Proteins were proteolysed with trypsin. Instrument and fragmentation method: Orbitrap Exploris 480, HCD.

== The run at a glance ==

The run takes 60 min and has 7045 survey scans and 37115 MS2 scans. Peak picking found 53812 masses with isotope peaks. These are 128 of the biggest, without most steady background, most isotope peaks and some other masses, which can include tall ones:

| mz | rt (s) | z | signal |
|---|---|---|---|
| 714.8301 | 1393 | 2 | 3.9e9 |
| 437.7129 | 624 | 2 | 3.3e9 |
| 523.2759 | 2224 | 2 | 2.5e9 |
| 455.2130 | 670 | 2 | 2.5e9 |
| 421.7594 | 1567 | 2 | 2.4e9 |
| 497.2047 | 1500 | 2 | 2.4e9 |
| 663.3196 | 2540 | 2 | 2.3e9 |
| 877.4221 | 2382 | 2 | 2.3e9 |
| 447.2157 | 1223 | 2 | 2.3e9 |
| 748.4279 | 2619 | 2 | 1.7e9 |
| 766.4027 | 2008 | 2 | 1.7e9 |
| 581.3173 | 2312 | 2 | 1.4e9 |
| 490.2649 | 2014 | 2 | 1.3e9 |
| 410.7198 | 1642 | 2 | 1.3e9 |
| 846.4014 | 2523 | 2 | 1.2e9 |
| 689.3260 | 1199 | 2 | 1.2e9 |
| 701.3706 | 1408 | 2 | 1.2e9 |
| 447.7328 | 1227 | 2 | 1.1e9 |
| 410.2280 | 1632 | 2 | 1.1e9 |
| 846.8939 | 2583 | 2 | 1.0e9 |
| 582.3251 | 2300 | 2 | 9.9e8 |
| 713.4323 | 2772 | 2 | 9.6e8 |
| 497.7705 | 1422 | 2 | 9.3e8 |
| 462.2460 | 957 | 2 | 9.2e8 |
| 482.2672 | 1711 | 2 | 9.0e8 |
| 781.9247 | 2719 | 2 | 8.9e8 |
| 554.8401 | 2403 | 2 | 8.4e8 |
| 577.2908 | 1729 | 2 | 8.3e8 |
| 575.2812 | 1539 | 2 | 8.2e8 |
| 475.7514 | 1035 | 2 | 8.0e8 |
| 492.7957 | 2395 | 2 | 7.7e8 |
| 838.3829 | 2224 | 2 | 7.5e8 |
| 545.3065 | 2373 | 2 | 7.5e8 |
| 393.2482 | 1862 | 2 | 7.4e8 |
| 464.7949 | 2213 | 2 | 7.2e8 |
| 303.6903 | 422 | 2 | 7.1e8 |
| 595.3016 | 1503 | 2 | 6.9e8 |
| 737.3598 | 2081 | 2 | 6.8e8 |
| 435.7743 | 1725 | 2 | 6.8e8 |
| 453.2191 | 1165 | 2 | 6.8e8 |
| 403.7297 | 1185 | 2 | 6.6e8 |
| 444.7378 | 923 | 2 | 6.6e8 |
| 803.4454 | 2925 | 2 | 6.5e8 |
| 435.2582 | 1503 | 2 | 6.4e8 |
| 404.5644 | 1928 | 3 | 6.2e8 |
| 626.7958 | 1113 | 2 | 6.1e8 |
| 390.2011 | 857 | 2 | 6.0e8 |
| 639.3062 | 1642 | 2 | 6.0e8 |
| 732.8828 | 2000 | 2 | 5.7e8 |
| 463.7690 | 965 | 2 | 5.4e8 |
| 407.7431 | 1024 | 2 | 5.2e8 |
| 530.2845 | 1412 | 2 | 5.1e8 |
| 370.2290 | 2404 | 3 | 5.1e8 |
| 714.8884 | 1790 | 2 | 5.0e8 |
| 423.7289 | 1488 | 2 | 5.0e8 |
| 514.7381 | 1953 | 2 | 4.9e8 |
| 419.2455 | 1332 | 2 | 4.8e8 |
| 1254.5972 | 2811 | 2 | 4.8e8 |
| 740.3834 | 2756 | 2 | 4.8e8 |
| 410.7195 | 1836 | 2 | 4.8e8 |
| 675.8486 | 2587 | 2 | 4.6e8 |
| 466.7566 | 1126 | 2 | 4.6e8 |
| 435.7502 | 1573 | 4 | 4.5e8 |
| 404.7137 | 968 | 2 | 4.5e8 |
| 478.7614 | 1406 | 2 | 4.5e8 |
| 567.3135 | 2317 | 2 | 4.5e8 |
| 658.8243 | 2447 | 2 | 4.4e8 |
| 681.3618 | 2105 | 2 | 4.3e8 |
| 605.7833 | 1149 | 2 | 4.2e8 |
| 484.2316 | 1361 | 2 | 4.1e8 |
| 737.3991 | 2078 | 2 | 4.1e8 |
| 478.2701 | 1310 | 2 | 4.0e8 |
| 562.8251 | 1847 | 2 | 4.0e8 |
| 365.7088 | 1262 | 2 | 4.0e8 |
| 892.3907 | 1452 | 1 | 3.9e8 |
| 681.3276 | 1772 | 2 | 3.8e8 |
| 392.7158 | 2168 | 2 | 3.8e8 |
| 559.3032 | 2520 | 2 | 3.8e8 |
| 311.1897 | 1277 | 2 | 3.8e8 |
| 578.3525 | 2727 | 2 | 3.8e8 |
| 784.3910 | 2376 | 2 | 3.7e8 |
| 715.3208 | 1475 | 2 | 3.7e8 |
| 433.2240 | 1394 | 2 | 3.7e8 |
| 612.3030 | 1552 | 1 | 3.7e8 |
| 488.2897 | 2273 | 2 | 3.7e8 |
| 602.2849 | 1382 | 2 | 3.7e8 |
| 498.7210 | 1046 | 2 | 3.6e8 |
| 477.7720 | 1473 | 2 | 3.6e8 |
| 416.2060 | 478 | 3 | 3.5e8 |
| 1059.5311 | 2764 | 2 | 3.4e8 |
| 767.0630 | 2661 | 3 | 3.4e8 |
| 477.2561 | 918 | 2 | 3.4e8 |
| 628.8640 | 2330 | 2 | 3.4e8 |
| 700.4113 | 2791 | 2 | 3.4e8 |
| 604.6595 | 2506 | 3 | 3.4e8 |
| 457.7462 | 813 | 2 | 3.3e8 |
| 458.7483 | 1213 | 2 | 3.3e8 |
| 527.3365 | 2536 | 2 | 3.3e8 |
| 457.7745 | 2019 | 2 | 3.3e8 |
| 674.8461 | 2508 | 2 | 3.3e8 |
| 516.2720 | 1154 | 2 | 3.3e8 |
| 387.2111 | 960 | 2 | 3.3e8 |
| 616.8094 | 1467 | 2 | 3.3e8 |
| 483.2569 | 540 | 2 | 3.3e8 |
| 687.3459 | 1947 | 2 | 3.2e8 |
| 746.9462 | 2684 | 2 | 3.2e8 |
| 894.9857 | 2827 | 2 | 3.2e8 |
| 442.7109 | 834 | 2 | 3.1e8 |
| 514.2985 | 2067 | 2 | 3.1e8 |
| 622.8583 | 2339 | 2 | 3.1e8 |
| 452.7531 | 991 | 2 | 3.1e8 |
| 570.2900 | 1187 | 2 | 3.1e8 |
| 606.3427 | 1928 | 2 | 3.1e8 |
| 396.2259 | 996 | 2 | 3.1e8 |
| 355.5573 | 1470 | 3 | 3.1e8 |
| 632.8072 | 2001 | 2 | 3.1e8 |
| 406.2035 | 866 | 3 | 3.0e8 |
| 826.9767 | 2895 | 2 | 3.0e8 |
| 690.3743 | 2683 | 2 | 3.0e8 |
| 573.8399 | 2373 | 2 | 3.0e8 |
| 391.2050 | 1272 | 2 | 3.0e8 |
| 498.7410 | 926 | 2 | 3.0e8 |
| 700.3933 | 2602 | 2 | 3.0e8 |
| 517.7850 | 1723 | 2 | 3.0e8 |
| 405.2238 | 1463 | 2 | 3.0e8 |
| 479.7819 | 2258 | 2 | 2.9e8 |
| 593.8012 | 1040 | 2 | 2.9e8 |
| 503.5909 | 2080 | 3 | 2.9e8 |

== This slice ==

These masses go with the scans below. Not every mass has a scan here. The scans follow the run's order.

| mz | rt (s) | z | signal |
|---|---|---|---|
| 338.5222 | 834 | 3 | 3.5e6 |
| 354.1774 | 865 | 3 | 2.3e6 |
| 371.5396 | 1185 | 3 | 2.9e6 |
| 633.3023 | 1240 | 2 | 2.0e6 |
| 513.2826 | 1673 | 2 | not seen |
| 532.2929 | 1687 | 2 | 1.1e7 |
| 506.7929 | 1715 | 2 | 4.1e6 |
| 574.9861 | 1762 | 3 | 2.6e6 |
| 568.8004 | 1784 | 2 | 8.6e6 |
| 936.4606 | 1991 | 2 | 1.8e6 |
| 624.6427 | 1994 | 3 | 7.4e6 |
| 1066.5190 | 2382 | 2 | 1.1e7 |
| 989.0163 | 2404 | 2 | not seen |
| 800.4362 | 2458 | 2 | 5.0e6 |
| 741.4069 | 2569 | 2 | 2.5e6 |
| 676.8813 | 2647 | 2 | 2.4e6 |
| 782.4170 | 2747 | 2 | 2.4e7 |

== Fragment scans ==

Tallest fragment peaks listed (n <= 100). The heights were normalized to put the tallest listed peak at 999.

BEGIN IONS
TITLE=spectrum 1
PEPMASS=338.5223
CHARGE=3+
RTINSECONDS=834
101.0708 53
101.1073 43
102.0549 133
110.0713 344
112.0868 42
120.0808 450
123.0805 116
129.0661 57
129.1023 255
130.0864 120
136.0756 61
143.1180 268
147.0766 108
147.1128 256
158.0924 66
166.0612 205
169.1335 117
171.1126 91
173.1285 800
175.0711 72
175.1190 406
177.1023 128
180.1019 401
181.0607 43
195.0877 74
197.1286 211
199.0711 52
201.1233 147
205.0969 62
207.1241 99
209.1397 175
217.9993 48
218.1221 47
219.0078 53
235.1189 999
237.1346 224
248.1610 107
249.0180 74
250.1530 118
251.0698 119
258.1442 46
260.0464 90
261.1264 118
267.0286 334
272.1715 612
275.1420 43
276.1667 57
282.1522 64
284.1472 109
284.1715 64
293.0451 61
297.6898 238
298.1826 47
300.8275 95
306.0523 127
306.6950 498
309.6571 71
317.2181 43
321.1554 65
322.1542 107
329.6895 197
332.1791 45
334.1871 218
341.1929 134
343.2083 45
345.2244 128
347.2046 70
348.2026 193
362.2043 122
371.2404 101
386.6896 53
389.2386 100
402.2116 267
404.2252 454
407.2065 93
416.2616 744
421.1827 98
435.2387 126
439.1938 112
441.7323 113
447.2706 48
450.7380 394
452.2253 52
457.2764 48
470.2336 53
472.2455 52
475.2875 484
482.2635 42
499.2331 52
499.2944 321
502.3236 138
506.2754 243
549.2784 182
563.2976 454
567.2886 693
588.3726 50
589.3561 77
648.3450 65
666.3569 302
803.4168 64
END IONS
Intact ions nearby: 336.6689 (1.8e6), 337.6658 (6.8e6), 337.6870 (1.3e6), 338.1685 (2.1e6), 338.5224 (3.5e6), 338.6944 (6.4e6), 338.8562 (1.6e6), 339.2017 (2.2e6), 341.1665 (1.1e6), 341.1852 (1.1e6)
Interpreted peaks:
y1+ +K: 147.1128
y2+ +H: 284.1715
y3+ +G: 341.1929
y4+ +E: 470.2336
y5+ +P: 567.2886
y5++: 284.1472
y6+ +V: 666.3569
y7+ +H: 803.4168
y7++: 402.2116
y8++ +P: 450.7380
y8+++: 300.8275
b3+ +LPH: 348.2026
b4+ +V: 447.2706
y1-H2O+: 129.1023
y1-NH3+: 130.0864
y4-H2O+: 452.2253
y5-H2O+: 549.2784
y5-H2O++: 275.1420
y6-H2O+: 648.3450
y8-H2O++: 441.7323
PHV internal: 334.1871
PEGH internal: 421.1827
imm K: 101.1073
imm E: 102.0549
imm H: 110.0713
Plausible peptides:
  LPHVPEGHK	0.99

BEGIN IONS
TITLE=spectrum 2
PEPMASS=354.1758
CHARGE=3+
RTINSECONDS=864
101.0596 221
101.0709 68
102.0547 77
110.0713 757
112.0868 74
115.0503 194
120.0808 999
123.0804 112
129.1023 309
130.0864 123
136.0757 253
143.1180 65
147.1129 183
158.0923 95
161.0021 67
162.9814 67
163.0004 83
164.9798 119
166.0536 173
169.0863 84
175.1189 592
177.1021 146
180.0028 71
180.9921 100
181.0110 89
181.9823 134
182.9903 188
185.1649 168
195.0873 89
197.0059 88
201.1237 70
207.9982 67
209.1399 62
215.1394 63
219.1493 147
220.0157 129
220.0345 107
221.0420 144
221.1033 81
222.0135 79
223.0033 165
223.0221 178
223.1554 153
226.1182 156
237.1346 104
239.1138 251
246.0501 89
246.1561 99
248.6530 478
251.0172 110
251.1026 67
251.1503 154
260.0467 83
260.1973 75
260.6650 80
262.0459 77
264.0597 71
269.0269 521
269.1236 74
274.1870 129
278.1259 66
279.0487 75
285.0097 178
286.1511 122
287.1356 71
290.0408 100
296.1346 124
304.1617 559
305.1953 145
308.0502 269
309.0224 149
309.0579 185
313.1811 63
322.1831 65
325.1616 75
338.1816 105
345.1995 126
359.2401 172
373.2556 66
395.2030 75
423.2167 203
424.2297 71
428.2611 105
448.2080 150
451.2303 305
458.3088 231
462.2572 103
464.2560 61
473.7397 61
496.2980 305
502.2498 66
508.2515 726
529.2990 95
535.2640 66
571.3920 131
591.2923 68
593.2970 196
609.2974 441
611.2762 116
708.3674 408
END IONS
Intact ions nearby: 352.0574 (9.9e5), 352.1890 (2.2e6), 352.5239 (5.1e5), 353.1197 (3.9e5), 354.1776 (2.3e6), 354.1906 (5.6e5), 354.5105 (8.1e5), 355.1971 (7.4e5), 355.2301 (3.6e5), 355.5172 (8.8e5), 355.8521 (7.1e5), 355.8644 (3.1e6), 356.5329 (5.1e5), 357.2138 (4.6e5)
Interpreted peaks:
y1+ +R: 175.1189
y2+ +E: 304.1617
y3+ +F: 451.2303
y3++: 226.1182
y4+ +G: 508.2515
y5+ +T: 609.2974
y6+ +V: 708.3674
y7++ +H: 423.2167
y8++ +T: 473.7397
y9++ +G: 502.2498
b2+ +GG: 115.0503
y1-NH3+: 158.0923
y2-H2O+: 286.1511
y2-NH3+: 287.1356
y5-H2O+: 591.2923
b6-H2O+: 535.2640
GTH-H2O internal: 278.1259
GTH internal: 296.1346
THV internal: 338.1816
GTHV internal: 395.2030
imm E: 102.0547
imm H: 110.0713
imm R-NH3: 112.0868
imm F: 120.0808
Plausible peptides:
  GGTHVTGFER	0.99

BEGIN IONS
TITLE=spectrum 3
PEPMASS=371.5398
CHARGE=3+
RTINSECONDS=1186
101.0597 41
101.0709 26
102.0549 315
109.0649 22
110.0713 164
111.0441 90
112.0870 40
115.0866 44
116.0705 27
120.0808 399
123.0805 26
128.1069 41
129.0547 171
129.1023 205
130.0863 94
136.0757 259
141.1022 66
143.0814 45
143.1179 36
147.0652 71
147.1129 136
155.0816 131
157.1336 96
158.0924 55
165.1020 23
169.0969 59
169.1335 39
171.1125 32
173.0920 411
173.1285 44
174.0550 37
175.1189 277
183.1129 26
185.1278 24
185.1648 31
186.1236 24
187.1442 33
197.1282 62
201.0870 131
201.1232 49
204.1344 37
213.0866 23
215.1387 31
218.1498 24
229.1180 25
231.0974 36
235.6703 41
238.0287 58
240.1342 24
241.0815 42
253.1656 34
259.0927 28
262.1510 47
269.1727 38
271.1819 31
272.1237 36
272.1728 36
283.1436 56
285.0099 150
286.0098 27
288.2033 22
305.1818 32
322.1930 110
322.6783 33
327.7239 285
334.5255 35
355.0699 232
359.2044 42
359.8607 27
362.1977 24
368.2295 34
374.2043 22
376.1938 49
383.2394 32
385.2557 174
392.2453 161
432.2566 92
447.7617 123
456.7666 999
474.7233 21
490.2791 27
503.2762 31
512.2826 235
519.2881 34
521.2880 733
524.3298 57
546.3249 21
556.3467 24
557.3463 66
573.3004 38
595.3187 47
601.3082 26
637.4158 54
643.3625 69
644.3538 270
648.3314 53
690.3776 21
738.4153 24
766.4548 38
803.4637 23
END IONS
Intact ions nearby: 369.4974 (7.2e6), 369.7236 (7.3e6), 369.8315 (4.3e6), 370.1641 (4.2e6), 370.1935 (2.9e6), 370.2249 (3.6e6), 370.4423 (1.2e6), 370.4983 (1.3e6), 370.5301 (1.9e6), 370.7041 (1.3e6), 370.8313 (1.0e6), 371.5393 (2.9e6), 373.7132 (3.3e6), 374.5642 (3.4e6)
Interpreted peaks:
y1+ +R: 175.1189
y2+ +L: 288.2033
y3+ +P: 385.2557
y4++ +R: 271.1819
y5++ +L: 327.7239
y6++ +E: 392.2453
y7++ +E: 456.7666
y8++ +E: 521.2880
b2+ +AE: 201.0870
y1-NH3+: 158.0924
y3-NH3+: 368.2295
y4-NH3+: 524.3298
y5-NH3+: 637.4158
y6-NH3+: 766.4548
y6-H2O++: 383.2394
y7-H2O++: 447.7617
y8-H2O++: 512.2826
a2+: 173.0920
EE-CO internal: 231.0974
EE-H2O internal: 241.0815
EE internal: 259.0927
imm E: 102.0549
imm R-NH3: 112.0870
Plausible peptides:
  AEEELRPLR	0.99

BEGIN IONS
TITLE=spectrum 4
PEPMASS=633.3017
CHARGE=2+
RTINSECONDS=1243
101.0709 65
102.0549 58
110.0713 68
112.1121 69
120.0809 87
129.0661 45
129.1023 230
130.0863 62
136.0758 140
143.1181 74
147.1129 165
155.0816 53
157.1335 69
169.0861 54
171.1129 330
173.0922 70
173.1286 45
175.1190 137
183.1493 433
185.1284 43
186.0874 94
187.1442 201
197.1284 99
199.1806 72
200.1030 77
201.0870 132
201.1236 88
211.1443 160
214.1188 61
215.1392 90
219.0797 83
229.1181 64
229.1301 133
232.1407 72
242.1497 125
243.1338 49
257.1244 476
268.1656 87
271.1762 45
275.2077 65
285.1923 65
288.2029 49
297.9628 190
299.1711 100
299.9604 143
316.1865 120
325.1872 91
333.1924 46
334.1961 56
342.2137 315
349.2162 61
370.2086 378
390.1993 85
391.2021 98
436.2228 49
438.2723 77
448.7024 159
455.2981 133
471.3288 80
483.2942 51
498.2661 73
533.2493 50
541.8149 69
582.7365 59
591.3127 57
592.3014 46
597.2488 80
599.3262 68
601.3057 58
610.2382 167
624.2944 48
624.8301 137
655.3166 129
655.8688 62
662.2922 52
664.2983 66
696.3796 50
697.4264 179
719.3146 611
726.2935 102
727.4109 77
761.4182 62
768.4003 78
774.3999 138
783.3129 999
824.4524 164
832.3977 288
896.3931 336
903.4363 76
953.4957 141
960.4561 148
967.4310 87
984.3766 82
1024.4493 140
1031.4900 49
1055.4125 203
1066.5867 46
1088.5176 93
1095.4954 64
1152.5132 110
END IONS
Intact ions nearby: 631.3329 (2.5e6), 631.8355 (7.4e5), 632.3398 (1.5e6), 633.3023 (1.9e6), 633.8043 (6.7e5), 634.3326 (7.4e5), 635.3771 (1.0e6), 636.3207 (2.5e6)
Interpreted peaks:
y1+ +R: 175.1190
y2+ +G: 232.1407
y5+ +M(+15.99)M(+15.99)A: 597.2488
y6+ +E: 726.2935
y7+ +G: 783.3129
y8+ +I: 896.3931
y8++: 448.7024
y9+ +A: 967.4310
y10+ +G: 1024.4493
y11+ +A: 1095.4954
y12+ +G: 1152.5132
b2+ +IG: 171.1129
b3+ +A: 242.1497
b4+ +G: 299.1711
b5+ +A: 370.2086
b6+ +I: 483.2942
y5-CH4SO+: 533.2493
y6-CH4SO+: 662.2922
y7-CH4SO+: 719.3146
y8-CH4SO+: 832.3977
y9-CH4SO+: 903.4363
y10-CH4SO+: 960.4561
y11-CH4SO+: 1031.4900
y12-CH4SO+: 1088.5176
a2+: 143.1181
a4+: 271.1762
a5+: 342.2137
a6+: 455.2981
p-CH4SO++: 601.3057
p-H2O++: 624.2944
GAG internal: 186.0874
AGA internal: 200.1030
GAGA internal: 257.1244
imm E: 102.0549
Plausible peptides:
  IGAGAIGEM(+15.99)M(+15.99)AGR	0.99

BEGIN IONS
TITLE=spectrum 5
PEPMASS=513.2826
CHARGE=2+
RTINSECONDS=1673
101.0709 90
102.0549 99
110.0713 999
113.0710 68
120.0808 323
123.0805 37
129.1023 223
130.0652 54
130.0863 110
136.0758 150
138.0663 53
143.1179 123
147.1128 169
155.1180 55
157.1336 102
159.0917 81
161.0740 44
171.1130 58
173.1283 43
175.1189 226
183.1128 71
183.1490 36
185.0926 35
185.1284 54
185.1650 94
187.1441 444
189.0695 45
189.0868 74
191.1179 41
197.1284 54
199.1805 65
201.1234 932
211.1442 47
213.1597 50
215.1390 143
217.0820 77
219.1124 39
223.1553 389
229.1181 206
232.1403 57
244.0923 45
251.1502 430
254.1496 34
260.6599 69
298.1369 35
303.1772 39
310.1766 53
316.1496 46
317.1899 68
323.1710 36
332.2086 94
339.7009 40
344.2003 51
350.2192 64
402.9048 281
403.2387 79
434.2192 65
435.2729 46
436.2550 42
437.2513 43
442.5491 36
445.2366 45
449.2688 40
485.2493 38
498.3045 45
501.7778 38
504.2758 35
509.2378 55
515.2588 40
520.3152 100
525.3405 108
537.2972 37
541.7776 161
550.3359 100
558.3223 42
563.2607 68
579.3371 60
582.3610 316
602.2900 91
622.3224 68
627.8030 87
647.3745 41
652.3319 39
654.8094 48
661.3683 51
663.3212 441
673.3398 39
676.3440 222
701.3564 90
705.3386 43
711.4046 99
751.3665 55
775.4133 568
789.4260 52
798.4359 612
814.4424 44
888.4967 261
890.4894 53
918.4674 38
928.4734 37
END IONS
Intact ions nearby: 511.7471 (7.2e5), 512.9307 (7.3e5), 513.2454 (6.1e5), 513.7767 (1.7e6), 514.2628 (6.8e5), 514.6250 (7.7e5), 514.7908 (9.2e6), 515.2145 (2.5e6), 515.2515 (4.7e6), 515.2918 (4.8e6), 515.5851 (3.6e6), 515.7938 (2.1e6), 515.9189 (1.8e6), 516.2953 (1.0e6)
Interpreted peaks:
y1+ +R: 175.1189
y3+ +GA: 303.1772
y4+ +M: 434.2192
y5+ +E: 563.2607
y6+ +L: 676.3440
y7+ +V: 775.4133
y8+ +L: 888.4967
b2+ +HL: 251.1502
b3+ +V: 350.2192
b3-H2O+: 332.2086
a2+: 223.1553
p-H2O++: 504.2758
imm E: 102.0549
imm H: 110.0713
Plausible peptides:
  HLVLEMGAR	0.99

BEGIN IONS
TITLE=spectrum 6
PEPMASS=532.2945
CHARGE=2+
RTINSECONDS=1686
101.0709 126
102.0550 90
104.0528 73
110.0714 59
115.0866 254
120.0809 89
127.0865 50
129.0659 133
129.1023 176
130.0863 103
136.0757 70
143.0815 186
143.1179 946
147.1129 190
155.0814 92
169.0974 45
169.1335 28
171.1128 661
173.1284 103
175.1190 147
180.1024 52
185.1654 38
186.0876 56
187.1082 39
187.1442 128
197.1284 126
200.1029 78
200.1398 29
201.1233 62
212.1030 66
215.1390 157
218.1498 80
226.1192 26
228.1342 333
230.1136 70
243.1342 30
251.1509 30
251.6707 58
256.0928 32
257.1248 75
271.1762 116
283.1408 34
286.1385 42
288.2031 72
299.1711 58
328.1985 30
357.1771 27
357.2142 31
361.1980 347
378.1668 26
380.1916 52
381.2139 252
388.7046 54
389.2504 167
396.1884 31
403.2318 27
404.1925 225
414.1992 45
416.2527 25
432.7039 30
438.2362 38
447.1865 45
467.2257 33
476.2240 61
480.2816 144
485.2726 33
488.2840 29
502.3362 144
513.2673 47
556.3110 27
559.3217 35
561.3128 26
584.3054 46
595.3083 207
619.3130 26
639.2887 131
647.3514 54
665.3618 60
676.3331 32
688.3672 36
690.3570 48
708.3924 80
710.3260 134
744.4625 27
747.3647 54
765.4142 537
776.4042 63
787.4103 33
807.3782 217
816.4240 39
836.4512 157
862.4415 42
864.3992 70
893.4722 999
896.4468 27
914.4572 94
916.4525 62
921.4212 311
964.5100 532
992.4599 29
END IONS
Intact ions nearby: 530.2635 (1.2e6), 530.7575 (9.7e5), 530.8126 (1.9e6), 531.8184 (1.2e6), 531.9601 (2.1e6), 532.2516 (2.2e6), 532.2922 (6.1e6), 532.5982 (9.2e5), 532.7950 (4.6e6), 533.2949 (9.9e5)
Interpreted peaks:
y1+ +K: 147.1129
y2+ +A: 218.1498
y3+ +Y: 381.2139
y4+ +V: 480.2816
y5+ +D: 595.3083
y6+ +L: 708.3924
y7+ +G: 765.4142
y8+ +A: 836.4512
y9+ +G: 893.4722
y10+ +A: 964.5100
b2+ +VA: 171.1128
b3+ +G: 228.1342
b4+ +A: 299.1711
b7+ +GLD: 584.3054
y1-H2O+: 129.1023
y1-NH3+: 130.0863
y2-NH3+: 201.1233
y9-H2O++: 438.2362
b8-H2O+: 665.3618
a2+: 143.1179
a3+: 200.1398
a4+: 271.1762
a7+: 556.3110
AG-CO internal: 101.0709
AG internal: 129.0659
GAG internal: 186.0876
GLD internal: 286.1385
AGLD internal: 357.1771
DVY internal: 378.1668
imm Y: 136.0757
Plausible peptides:
  VAGAGLDVYAK	0.99
Apparently also in the isolation window: AAGGPAYDWR (2+, m/z 532.25): b2+ 143.0815, y1+ 175.1190, b3+ 200.1029, b4+ 257.1248, y2+ 361.1980, y3+ 476.2240, y4+ 639.2887, y5+ 710.3260, y6+ 807.3782, y7+ 864.3992, y8+ 921.4212, y9+ 992.4599

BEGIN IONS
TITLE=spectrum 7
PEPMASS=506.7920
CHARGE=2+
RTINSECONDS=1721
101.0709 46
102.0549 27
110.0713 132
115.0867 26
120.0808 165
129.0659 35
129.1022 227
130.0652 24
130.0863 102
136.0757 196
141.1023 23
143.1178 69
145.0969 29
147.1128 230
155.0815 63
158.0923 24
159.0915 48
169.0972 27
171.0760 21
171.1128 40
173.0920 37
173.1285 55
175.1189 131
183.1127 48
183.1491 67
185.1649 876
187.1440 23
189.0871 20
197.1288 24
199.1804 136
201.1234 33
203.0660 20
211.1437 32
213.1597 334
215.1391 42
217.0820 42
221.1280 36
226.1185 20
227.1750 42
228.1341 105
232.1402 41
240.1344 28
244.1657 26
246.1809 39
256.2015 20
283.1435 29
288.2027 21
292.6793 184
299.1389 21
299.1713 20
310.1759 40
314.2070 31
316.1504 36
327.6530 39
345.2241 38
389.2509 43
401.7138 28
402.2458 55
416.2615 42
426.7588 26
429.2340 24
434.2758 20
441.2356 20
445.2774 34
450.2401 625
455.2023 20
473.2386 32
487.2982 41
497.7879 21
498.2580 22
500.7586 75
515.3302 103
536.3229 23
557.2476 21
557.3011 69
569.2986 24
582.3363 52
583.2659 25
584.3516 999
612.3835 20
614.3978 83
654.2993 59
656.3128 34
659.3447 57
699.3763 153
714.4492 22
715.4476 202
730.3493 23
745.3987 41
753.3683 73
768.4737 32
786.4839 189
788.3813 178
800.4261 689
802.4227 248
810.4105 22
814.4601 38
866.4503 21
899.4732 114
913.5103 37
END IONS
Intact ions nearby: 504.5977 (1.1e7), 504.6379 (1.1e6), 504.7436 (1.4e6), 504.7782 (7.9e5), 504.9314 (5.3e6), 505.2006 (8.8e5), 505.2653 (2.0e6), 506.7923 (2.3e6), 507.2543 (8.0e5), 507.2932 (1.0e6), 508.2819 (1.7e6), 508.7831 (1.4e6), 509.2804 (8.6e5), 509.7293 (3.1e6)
Interpreted peaks:
y1+ +R: 175.1189
y2+ +G: 232.1402
y3+ +L: 345.2241
y4+ +A: 416.2615
y5+ +A: 487.2982
y6+ +P: 584.3516
y6++: 292.6793
y7+ +D: 699.3763
y8+ +T: 800.4261
y9+ +I: 913.5103
b2+ +VI: 213.1597
b3+ +T: 314.2070
b4+ +D: 429.2340
y1-NH3+: 158.0923
a2+: 185.1649
p-H2O++: 497.7879
PA-CO internal: 141.1023
LG-CO internal: 143.1178
PA internal: 169.0972
LG internal: 171.1128
IT-CO internal: 187.1440
TD-CO internal: 189.0871
IT-H2O internal: 197.1288
IT internal: 215.1391
TD internal: 217.0820
PAA internal: 240.1344
Plausible peptides:
  VITDPAALGR	0.99
Apparently also in the isolation window: GAVATVLVQR (2+, m/z 507.31): b2+ 129.0659, b3+ 228.1341, b4+ 299.1713, y3+ 402.2458, y4+ 515.3302, y5+ 614.3978, y6+ 715.4476, y7+ 786.4839

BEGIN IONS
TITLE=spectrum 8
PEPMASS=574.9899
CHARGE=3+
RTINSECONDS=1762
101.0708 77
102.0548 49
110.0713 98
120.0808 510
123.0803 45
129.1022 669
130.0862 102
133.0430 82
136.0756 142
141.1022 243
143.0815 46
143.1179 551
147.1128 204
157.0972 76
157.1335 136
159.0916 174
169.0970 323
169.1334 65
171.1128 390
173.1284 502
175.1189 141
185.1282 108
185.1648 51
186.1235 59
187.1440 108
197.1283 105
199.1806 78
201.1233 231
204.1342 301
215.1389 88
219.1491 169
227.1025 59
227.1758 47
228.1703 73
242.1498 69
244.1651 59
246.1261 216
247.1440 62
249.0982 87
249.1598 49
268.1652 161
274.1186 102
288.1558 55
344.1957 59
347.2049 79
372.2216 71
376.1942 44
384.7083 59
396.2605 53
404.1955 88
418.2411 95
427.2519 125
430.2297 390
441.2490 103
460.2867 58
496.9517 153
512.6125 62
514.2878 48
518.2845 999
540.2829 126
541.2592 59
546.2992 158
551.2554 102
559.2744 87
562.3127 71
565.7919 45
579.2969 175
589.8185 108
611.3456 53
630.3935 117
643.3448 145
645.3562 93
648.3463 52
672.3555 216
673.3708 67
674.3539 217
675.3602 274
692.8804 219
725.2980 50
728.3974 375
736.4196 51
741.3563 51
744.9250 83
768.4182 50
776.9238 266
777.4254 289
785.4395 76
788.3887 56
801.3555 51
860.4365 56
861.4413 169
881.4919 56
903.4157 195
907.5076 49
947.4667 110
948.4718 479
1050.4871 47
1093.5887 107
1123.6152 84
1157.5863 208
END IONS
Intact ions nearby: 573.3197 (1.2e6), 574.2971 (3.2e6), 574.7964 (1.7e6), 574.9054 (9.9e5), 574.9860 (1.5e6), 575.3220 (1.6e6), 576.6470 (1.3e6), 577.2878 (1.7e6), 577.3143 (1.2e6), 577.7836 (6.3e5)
Interpreted peaks:
y1+ +K: 147.1128
y2+ +G: 204.1342
y4+ +PE: 430.2297
y5+ +E: 559.2744
y6+ +I: 672.3555
y7+ +I: 785.4395
y10+ +PM(+15.99)Q: 1157.5863
y10++: 579.2969
y11++ +K: 643.3448
y12++ +V: 692.8804
y13++ +A: 728.3974
y14++ +P: 776.9238
y14+++: 518.2845
b2+ +VA: 171.1128
b3+ +P: 268.1652
y1-H2O+: 129.1022
y1-NH3+: 130.0862
y2-H2O+: 186.1235
y5-H2O+: 541.2592
y7-NH3+: 768.4182
y7-NH3++: 384.7083
y10-CH4SO+: 1093.5887
y11-CH4SO++: 611.3456
y14-CH4SO++: 744.9250
a2+: 143.1179
PAVK internal: 396.2605
imm Q: 101.0708
imm E: 102.0548
y14++ isotope: 777.4254
Plausible peptides:
  VAPAVKPM(+15.99)QIIEPEGK	0.90
Apparently also in the isolation window: SLSWQQAATR (2+, m/z 574.30): y1+ 175.1189, b2+ 201.1233, b3+ 288.1558, y3+ 347.2049, y4+ 418.2411, y5+ 546.2992, y6+ 674.3539, y7+ 860.4365, y8+ 947.4667

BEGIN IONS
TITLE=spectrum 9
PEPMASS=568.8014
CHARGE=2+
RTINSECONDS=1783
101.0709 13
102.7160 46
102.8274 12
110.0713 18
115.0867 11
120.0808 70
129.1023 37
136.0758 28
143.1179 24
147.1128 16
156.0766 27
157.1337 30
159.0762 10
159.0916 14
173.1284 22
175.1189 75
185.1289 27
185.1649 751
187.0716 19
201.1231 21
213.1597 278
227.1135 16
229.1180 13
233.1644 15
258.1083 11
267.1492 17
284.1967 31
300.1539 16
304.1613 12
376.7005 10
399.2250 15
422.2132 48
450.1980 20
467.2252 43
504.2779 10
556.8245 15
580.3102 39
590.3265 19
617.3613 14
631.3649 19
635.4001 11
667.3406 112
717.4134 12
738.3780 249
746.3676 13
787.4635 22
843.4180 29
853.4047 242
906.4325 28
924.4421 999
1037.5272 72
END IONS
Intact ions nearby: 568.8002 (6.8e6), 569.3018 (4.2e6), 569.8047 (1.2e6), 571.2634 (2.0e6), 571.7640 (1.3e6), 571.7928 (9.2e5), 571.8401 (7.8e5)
Interpreted peaks:
y1+ +R: 175.1189
y2+ +E: 304.1613
y3+ +Y: 467.2252
y4+ +L: 580.3102
y5+ +S: 667.3406
y6+ +A: 738.3780
y7+ +D: 853.4047
y8+ +A: 924.4421
y9+ +I: 1037.5272
b2+ +VI: 213.1597
b3+ +A: 284.1967
b4+ +D: 399.2250
y3-NH3+: 450.1980
y8-H2O+: 906.4325
a2+: 185.1649
IA-CO internal: 157.1337
AS internal: 159.0762
SL-CO internal: 173.1284
IA internal: 185.1289
AD internal: 187.0716
SL internal: 201.1231
ADA internal: 258.1083
IAD internal: 300.1539
imm Y: 136.0758
Plausible peptides:
  VIADASLYER	0.99

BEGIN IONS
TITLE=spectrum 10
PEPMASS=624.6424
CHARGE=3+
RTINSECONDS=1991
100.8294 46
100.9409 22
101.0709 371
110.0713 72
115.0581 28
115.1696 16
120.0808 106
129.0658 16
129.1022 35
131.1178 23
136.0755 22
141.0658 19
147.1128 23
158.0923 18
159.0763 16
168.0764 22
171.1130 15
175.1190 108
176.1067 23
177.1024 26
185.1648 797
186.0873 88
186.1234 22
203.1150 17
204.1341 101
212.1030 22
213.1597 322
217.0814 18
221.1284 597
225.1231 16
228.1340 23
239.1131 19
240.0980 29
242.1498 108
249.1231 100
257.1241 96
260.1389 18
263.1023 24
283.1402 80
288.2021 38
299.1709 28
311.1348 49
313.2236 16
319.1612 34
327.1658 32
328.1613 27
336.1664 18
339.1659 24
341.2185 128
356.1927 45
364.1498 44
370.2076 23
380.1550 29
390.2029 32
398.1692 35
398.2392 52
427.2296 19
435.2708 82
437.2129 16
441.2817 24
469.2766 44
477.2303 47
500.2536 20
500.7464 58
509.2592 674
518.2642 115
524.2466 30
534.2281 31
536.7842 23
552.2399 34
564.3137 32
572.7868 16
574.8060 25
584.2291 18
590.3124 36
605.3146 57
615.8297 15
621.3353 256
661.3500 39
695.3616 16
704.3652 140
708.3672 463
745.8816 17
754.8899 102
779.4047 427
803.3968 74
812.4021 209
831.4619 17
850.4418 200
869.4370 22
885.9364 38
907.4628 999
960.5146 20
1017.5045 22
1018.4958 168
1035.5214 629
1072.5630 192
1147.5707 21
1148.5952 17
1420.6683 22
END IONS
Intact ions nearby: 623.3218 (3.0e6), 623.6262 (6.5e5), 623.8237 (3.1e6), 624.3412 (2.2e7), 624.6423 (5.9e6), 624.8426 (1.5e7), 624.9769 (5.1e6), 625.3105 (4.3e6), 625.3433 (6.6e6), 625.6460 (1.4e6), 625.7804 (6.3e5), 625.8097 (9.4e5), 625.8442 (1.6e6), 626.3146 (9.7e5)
Interpreted peaks:
y1+ +K: 147.1128
y2+ +G: 204.1341
y3+ +D: 319.1612
y5+ +SA: 477.2303
y6+ +L: 590.3124
y7+ +A: 661.3500
y11+: 1072.5630
y11++: 536.7842
y12++ +H: 605.3146
y14++ +PT: 704.3652
y15++ +T: 754.8899
y16++ +D: 812.4021
y17++ +F: 885.9364
b2+ +TF: 249.1231
b3+ +D: 364.1498
y1-H2O+: 129.1022
y2-H2O+: 186.1234
y14-H2O++: 695.3616
y15-H2O++: 745.8816
y16-H2O++: 803.3968
a2+: 221.1284
PTH internal: 336.1664
TPTH internal: 437.2129
imm H: 110.0713
imm F: 120.0808
Plausible peptides:
  TFDTPTHPNSLALSADGK	0.99

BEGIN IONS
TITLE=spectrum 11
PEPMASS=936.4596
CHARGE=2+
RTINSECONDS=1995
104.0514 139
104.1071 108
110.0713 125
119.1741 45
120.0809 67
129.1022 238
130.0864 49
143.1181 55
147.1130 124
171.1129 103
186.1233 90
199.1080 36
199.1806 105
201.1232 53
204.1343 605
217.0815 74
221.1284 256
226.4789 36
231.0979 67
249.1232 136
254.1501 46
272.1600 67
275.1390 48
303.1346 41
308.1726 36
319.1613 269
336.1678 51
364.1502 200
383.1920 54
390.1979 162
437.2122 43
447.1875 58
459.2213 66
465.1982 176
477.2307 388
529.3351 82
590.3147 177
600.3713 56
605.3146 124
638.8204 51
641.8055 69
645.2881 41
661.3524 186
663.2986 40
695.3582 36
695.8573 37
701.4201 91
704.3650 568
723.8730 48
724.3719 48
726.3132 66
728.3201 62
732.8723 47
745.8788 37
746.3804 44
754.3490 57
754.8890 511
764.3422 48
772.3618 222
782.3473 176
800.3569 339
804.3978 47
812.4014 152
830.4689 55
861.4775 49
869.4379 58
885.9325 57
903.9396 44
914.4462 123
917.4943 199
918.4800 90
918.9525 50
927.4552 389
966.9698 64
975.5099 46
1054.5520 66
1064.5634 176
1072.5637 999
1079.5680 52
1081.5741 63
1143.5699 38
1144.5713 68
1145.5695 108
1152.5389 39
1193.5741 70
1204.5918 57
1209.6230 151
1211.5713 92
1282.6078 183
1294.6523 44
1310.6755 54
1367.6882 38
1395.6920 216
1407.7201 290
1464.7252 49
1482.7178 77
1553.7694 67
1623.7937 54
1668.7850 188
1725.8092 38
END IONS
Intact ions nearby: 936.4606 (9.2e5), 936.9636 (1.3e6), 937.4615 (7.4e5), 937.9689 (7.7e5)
The same neutral mass as scan 10, at another charge and at about the same time. The peaks in common include scan 10's y6+, y7+, y11+, y12++, y14++, y15++, y16++ and y17++.
Interpreted peaks:
y1+ +K: 147.1130
y2+ +G: 204.1343
y3+ +D: 319.1613
y4+ +A: 390.1979
y5+ +S: 477.2307
y6+ +L: 590.3147
y7+ +A: 661.3524
y10+ +NSL: 975.5099
y11+ +P: 1072.5637
y12+ +H: 1209.6230
y12++: 605.3146
y13+ +T: 1310.6755
y14+ +P: 1407.7201
y14++: 704.3650
y15++ +T: 754.8890
y16+ +D: 1623.7937
y16++: 812.4014
y17++ +F: 885.9325
b2+ +TF: 249.1232
b3+ +D: 364.1502
b4+ +T: 465.1982
b6+ +PT: 663.2986
b7+ +H: 800.3569
b11+: 1211.5713
b12+ +A: 1282.6078
b12++: 641.8055
b13+ +L: 1395.6920
b14+ +S: 1482.7178
b15+ +A: 1553.7694
b16+ +D: 1668.7850
b17+ +G: 1725.8092
y1-H2O+: 129.1022
y1-NH3+: 130.0864
y2-H2O+: 186.1233
y5-H2O+: 459.2213
y11-H2O+: 1054.5520
y14-H2O++: 695.3582
y14-NH3++: 695.8573
y15-H2O++: 745.8788
y15-NH3++: 746.3804
b4-H2O+: 447.1875
b6-H2O+: 645.2881
b7-H2O+: 782.3473
b14-H2O+: 1464.7252
a2+: 221.1284
a7+: 772.3618
a13+: 1367.6882
p-H2O++: 927.4552
TP-CO internal: 171.1129
TP internal: 199.1080
SL internal: 201.1232
DT internal: 217.0815
SLA-H2O internal: 254.1501
SLA internal: 272.1600
PTH internal: 336.1678
TPTH internal: 437.2122
imm H: 110.0713
imm F: 120.0809
Plausible peptides:
  TFDTPTHPNSLALSADGK	0.99

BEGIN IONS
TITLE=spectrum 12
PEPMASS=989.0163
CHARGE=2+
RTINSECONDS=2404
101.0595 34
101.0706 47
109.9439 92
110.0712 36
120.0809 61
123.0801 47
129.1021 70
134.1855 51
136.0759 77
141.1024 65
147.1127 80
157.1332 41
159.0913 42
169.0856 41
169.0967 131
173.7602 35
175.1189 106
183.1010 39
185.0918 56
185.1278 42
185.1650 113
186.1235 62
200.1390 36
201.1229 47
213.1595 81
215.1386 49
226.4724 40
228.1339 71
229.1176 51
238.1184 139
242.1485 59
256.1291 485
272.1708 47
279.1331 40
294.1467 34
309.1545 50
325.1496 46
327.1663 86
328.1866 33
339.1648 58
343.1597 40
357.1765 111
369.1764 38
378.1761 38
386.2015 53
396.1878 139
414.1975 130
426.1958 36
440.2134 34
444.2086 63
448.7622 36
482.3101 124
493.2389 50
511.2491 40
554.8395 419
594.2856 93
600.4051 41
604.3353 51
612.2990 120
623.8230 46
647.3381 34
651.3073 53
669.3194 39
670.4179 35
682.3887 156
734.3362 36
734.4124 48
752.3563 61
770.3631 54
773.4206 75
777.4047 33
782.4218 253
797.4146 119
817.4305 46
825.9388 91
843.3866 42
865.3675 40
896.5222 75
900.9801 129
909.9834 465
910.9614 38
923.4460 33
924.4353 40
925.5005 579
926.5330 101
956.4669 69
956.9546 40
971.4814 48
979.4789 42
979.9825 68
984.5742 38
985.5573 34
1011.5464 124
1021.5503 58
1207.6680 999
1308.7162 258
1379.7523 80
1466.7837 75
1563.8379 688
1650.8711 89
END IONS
Interpreted peaks:
y1+ +R: 175.1189
y2+ +P: 272.1708
y4+ +PL: 482.3101
y6+ +AE: 682.3887
y7+ +D: 797.4146
y9+ +TI: 1011.5464
y11+ +PV: 1207.6680
y11++: 604.3353
y12+ +T: 1308.7162
y13+ +A: 1379.7523
y14+ +S: 1466.7837
y15+ +P: 1563.8379
y15++: 782.4218
y16+ +S: 1650.8711
y16++: 825.9388
y18++ +PA: 909.9834
b3+ +SAP: 256.1291
b4+ +A: 327.1663
b5+ +S: 414.1975
b6+ +P: 511.2491
b8+ +SA: 669.3194
b9+ +T: 770.3631
y15-H2O++: 773.4206
y16-NH3++: 817.4305
y18-H2O++: 900.9801
b3-H2O+: 238.1184
b4-H2O+: 309.1545
b5-H2O+: 396.1878
b6-H2O+: 493.2389
b8-H2O+: 651.3073
b9-H2O+: 752.3563
a3+: 228.1339
a5+: 386.2015
AP-CO internal: 141.1024
AP internal: 169.0967
SP internal: 185.0918
VT internal: 201.1229
TI internal: 215.1386
ID internal: 229.1176
ASPS internal: 343.1597
PSAT internal: 357.1765
PASPS internal: 440.2134
Plausible peptides:
  SAPASPSATPVTIDAEPLPR	0.99

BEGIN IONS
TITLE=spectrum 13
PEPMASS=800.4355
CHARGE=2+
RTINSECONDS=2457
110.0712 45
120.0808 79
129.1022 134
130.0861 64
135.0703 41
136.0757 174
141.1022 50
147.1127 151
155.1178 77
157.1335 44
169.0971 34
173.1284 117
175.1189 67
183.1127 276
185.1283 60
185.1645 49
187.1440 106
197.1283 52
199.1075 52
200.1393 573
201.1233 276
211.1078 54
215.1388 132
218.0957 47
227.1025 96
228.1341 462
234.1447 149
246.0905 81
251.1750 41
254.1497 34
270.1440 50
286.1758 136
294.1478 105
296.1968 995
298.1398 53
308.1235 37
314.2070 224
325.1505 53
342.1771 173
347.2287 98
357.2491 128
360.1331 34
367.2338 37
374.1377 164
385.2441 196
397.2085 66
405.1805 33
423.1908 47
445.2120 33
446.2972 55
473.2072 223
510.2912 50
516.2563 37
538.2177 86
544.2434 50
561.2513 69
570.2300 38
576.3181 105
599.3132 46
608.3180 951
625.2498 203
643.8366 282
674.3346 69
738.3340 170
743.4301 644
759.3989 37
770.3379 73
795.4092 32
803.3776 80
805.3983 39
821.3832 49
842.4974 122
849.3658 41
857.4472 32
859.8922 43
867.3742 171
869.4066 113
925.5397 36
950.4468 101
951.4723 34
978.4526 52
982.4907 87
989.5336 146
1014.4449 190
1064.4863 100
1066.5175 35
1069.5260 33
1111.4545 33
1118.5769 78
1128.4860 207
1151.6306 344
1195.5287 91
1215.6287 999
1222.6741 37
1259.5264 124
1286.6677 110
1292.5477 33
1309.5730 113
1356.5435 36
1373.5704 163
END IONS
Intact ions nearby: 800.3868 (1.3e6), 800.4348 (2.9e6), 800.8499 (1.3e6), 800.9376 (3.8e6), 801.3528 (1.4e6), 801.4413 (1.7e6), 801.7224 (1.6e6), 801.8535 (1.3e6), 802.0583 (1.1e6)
Interpreted peaks:
y1+ +K: 147.1127
y2+ +S: 234.1447
y3+ +I: 347.2287
y4+ +V: 446.2972
y7+ +PAE: 743.4301
y8+ +V: 842.4974
y9+ +M(+15.99): 989.5336
y10+ +E: 1118.5769
y11+ +P: 1215.6287
y11++: 608.3180
y12+ +A: 1286.6677
y12++: 643.8366
b2+ +VT: 201.1233
b3+ +L: 314.2070
b4+ +A: 385.2441
b8+: 857.4472
y1-H2O+: 129.1022
y1-NH3+: 130.0861
y9-CH4SO+: 925.5397
y11-CH4SO+: 1151.6306
y11-CH4SO++: 576.3181
y11-H2O++: 599.3132
y12-CH4SO+: 1222.6741
b2-H2O+: 183.1127
b3-H2O+: 296.1968
b4-H2O+: 367.2338
a2+: 173.1284
a4+: 357.2491
AP-CO internal: 141.1022
LA-CO internal: 157.1335
AP internal: 169.0971
LA internal: 185.1283
TL-CO internal: 187.1440
VP internal: 197.1283
PE-CO internal: 199.1075
TL internal: 215.1388
PE internal: 227.1025
TLA internal: 286.1758
APE internal: 298.1398
PEM(+15.99) internal: 374.1377
VPAE internal: 397.2085
PEM(+15.99)V internal: 473.2072
PAEVI internal: 510.2912
Plausible peptides:
  VTLAPEM(+15.99)VPAEVISK	0.99
Apparently also in the isolation window: NLNMNFELSDEM(+15.99)K (2+, m/z 800.85): b2+ 228.1341, y2+ 294.1478, b3+ 342.1771, y3+ 423.1908, y4+ 538.2177, y5+ 625.2498, y6+ 738.3340, y7+ 867.3742, y8+ 1014.4449, y9+ 1128.4860, y10+ 1259.5264, y11+ 1373.5704

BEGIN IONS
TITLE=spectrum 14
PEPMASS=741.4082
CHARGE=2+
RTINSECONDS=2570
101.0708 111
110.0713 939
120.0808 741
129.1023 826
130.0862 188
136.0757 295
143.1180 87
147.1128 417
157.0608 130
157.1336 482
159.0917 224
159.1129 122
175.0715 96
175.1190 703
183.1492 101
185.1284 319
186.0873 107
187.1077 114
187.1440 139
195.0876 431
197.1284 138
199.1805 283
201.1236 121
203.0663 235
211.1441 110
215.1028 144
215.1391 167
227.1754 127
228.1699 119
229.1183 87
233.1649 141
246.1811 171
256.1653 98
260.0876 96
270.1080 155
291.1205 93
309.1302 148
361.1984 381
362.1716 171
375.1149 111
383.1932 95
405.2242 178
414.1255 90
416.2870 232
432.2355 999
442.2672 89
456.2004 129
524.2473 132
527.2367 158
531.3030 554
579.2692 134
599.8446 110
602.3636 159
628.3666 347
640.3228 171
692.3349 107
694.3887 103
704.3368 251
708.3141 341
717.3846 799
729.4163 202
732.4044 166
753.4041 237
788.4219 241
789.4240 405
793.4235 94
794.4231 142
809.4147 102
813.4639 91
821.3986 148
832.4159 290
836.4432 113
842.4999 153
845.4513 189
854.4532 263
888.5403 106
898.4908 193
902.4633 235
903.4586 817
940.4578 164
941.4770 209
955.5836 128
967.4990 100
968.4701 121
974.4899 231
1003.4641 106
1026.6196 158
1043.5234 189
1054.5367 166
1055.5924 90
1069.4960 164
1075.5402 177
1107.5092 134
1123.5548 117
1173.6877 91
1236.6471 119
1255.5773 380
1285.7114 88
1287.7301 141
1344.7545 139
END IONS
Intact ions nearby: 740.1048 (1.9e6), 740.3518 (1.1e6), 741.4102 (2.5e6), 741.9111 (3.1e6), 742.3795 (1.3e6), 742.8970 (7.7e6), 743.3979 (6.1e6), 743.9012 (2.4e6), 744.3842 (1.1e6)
Interpreted peaks:
y1+ +K: 147.1128
y2+ +V: 246.1811
y4+ +GL: 416.2870
y6+ +PD: 628.3666
y7+ +T: 729.4163
y8+ +L: 842.4999
y9+ +L: 955.5836
y10+ +A: 1026.6196
y11+ +F: 1173.6877
y12+ +N: 1287.7301
y13+ +G: 1344.7545
b2+ +HG: 195.0876
b3+ +N: 309.1302
b4+ +F: 456.2004
b5+ +A: 527.2367
b6+ +L: 640.3228
b7+ +L: 753.4041
b8+ +T: 854.4532
b11+ +PDG: 1123.5548
b12+ +L: 1236.6471
y1-H2O+: 129.1023
y1-NH3+: 130.0862
y2-H2O+: 228.1699
b3-H2O+: 291.1205
b8-H2O+: 836.4432
p-H2O++: 732.4044
PDG internal: 270.1080
PDGL internal: 383.1932
imm H: 110.0713
imm F: 120.0808
Plausible peptides:
  HGNFALLTPDGLVK	0.99

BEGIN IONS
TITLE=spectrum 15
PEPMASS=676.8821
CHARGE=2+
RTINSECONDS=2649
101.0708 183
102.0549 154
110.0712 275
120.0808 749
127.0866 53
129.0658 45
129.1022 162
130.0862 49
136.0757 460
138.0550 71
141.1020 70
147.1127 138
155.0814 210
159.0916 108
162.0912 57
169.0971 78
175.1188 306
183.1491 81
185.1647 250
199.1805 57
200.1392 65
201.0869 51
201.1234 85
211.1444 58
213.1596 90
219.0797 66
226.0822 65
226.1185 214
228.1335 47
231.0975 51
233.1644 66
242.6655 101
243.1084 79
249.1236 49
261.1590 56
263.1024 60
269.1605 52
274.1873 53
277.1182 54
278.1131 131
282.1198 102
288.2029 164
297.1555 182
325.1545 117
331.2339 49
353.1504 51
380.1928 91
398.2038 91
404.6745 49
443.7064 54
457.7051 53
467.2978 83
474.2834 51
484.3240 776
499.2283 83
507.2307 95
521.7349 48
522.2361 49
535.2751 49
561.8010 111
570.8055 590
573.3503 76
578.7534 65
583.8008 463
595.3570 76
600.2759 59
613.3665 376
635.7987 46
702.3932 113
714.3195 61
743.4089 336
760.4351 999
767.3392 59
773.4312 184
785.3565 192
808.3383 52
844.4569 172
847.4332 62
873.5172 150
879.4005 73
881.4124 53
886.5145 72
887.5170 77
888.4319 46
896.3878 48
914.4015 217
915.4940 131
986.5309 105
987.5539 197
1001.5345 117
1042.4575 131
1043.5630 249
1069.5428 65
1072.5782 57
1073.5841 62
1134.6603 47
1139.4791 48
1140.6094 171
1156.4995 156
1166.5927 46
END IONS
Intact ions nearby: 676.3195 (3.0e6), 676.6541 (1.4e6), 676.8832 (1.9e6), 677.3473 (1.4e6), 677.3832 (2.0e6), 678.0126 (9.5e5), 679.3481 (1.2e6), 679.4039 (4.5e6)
Interpreted peaks:
y1+ +K: 147.1127
y3+ +AL: 331.2339
y6+ +PWE: 743.4089
y7+ +T: 844.4569
y8+ +A: 915.4940
y9+ +A: 986.5309
y11+ +PG: 1140.6094
y11++: 570.8055
b2+ +VL: 213.1596
y1-H2O+: 129.1022
y1-NH3+: 130.0862
y11-H2O++: 561.8010
a2+: 185.1647
imm E: 102.0549
imm W: 159.0916
Plausible peptides:
  VLPGAATPWEALK	0.99
Apparently also in the isolation window: FDVHTNAEQNLFEPIVR (3+, m/z 677.01): y1+ 175.1188, b2+ 263.1024, y2+ 274.1873, y4+ 484.3240, b4+ 499.2283, b5+ 600.2759, y5+ 613.3665, b6+ 714.3195, y6+ 760.4351, b7+ 785.3565, y7+ 873.5172, b8+ 914.4015, b9+ 1042.4575, b10+ 1156.4995

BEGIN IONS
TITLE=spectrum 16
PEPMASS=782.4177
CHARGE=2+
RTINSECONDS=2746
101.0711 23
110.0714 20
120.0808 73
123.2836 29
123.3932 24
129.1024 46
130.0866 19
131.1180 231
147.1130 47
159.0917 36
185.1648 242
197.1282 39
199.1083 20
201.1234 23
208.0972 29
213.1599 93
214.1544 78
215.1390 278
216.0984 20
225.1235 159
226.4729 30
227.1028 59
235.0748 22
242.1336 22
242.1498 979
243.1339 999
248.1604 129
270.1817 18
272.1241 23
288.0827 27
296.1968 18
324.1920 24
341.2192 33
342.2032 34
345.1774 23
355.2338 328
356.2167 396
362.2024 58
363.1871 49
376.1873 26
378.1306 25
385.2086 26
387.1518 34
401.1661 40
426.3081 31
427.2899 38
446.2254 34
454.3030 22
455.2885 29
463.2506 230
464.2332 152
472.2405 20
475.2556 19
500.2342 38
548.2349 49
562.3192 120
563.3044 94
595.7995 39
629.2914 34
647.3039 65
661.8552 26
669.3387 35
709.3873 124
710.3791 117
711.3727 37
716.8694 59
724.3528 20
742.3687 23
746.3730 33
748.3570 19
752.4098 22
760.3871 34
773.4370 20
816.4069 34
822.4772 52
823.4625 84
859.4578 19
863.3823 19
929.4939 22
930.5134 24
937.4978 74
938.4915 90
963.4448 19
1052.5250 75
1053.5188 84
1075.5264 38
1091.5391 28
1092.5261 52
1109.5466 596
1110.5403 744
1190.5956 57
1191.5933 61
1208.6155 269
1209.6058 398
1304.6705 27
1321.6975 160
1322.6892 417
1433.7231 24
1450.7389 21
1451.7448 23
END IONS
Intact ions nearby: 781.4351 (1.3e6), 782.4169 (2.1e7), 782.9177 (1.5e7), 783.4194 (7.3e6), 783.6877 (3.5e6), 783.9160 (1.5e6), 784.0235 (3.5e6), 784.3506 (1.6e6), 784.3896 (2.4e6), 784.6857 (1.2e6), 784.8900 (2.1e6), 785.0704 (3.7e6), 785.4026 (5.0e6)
Interpreted peaks:
y1+ +K: 147.1130
y2+ +T: 248.1604
y3+ +N: 362.2024
y4+ +T: 463.2506
y5+ +V: 562.3192
y6+ +F: 709.3873
y7+ +L: 822.4772
y8+ +D: 937.4978
y9+ +D: 1052.5250
y10+ +G: 1109.5466
y11+ +V: 1208.6155
y12+ +L: 1321.6975
y13+ +Q(+0.98): 1450.7389
b2+ +IQ(+0.98): 243.1339
b3+ +L: 356.2167
b4+ +V: 455.2885
b7+ +GDD: 742.3687
y1-H2O+: 129.1024
y1-NH3+: 130.0866
y3-NH3+: 345.1774
y4-NH3+: 446.2254
y10-H2O+: 1091.5391
y10-NH3+: 1092.5261
y11-H2O+: 1190.5956
y11-NH3+: 1191.5933
y12-NH3+: 1304.6705
y13-NH3+: 1433.7231
y13-H2O++: 716.8694
b2-H2O+: 225.1235
b7-H2O+: 724.3528
a2+: 215.1390
a4+: 427.2899
LV-CO internal: 185.1648
VT internal: 201.1234
LV internal: 213.1599
TN internal: 216.0984
LVG internal: 270.1817
VGD internal: 272.1241
GDD internal: 288.0827
Q(+0.98)LV internal: 342.2032
DLF internal: 376.1873
LVGD internal: 385.2086
VGDD internal: 387.1518
GDDL internal: 401.1661
DLFV internal: 475.2556
imm F: 120.0808
y10+ isotope: 1110.5403
y13+ isotope: 1451.7448
Plausible peptides:
  IQ(+0.98)LVGDDLFVTNTK	0.40

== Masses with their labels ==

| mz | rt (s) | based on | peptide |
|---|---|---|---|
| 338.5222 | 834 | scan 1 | LPHVPEGHK |
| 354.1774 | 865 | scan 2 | GGTHVTGFER |
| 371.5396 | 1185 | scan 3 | AEEELRPLR |
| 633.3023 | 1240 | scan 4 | IGAGAIGEM(+15.99)M(+15.99)AGR |
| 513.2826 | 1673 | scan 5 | HLVLEMGAR |
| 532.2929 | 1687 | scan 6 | VAGAGLDVYAK |
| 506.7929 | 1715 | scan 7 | VITDPAALGR |
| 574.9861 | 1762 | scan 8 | VAPAVKPM(+15.99)QIIEPEGK |
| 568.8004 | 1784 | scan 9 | VIADASLYER |
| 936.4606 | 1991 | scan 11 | TFDTPTHPNSLALSADGK |
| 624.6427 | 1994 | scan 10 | TFDTPTHPNSLALSADGK |
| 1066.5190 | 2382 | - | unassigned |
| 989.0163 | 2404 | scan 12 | SAPASPSATPVTIDAEPLPR |
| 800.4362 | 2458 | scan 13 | VTLAPEM(+15.99)VPAEVISK |
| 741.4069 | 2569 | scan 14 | HGNFALLTPDGLVK |
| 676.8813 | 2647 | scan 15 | VLPGAATPWEALK |
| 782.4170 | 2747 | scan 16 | IQ(+0.98)LVGDDLFVTNTK (only a guess) |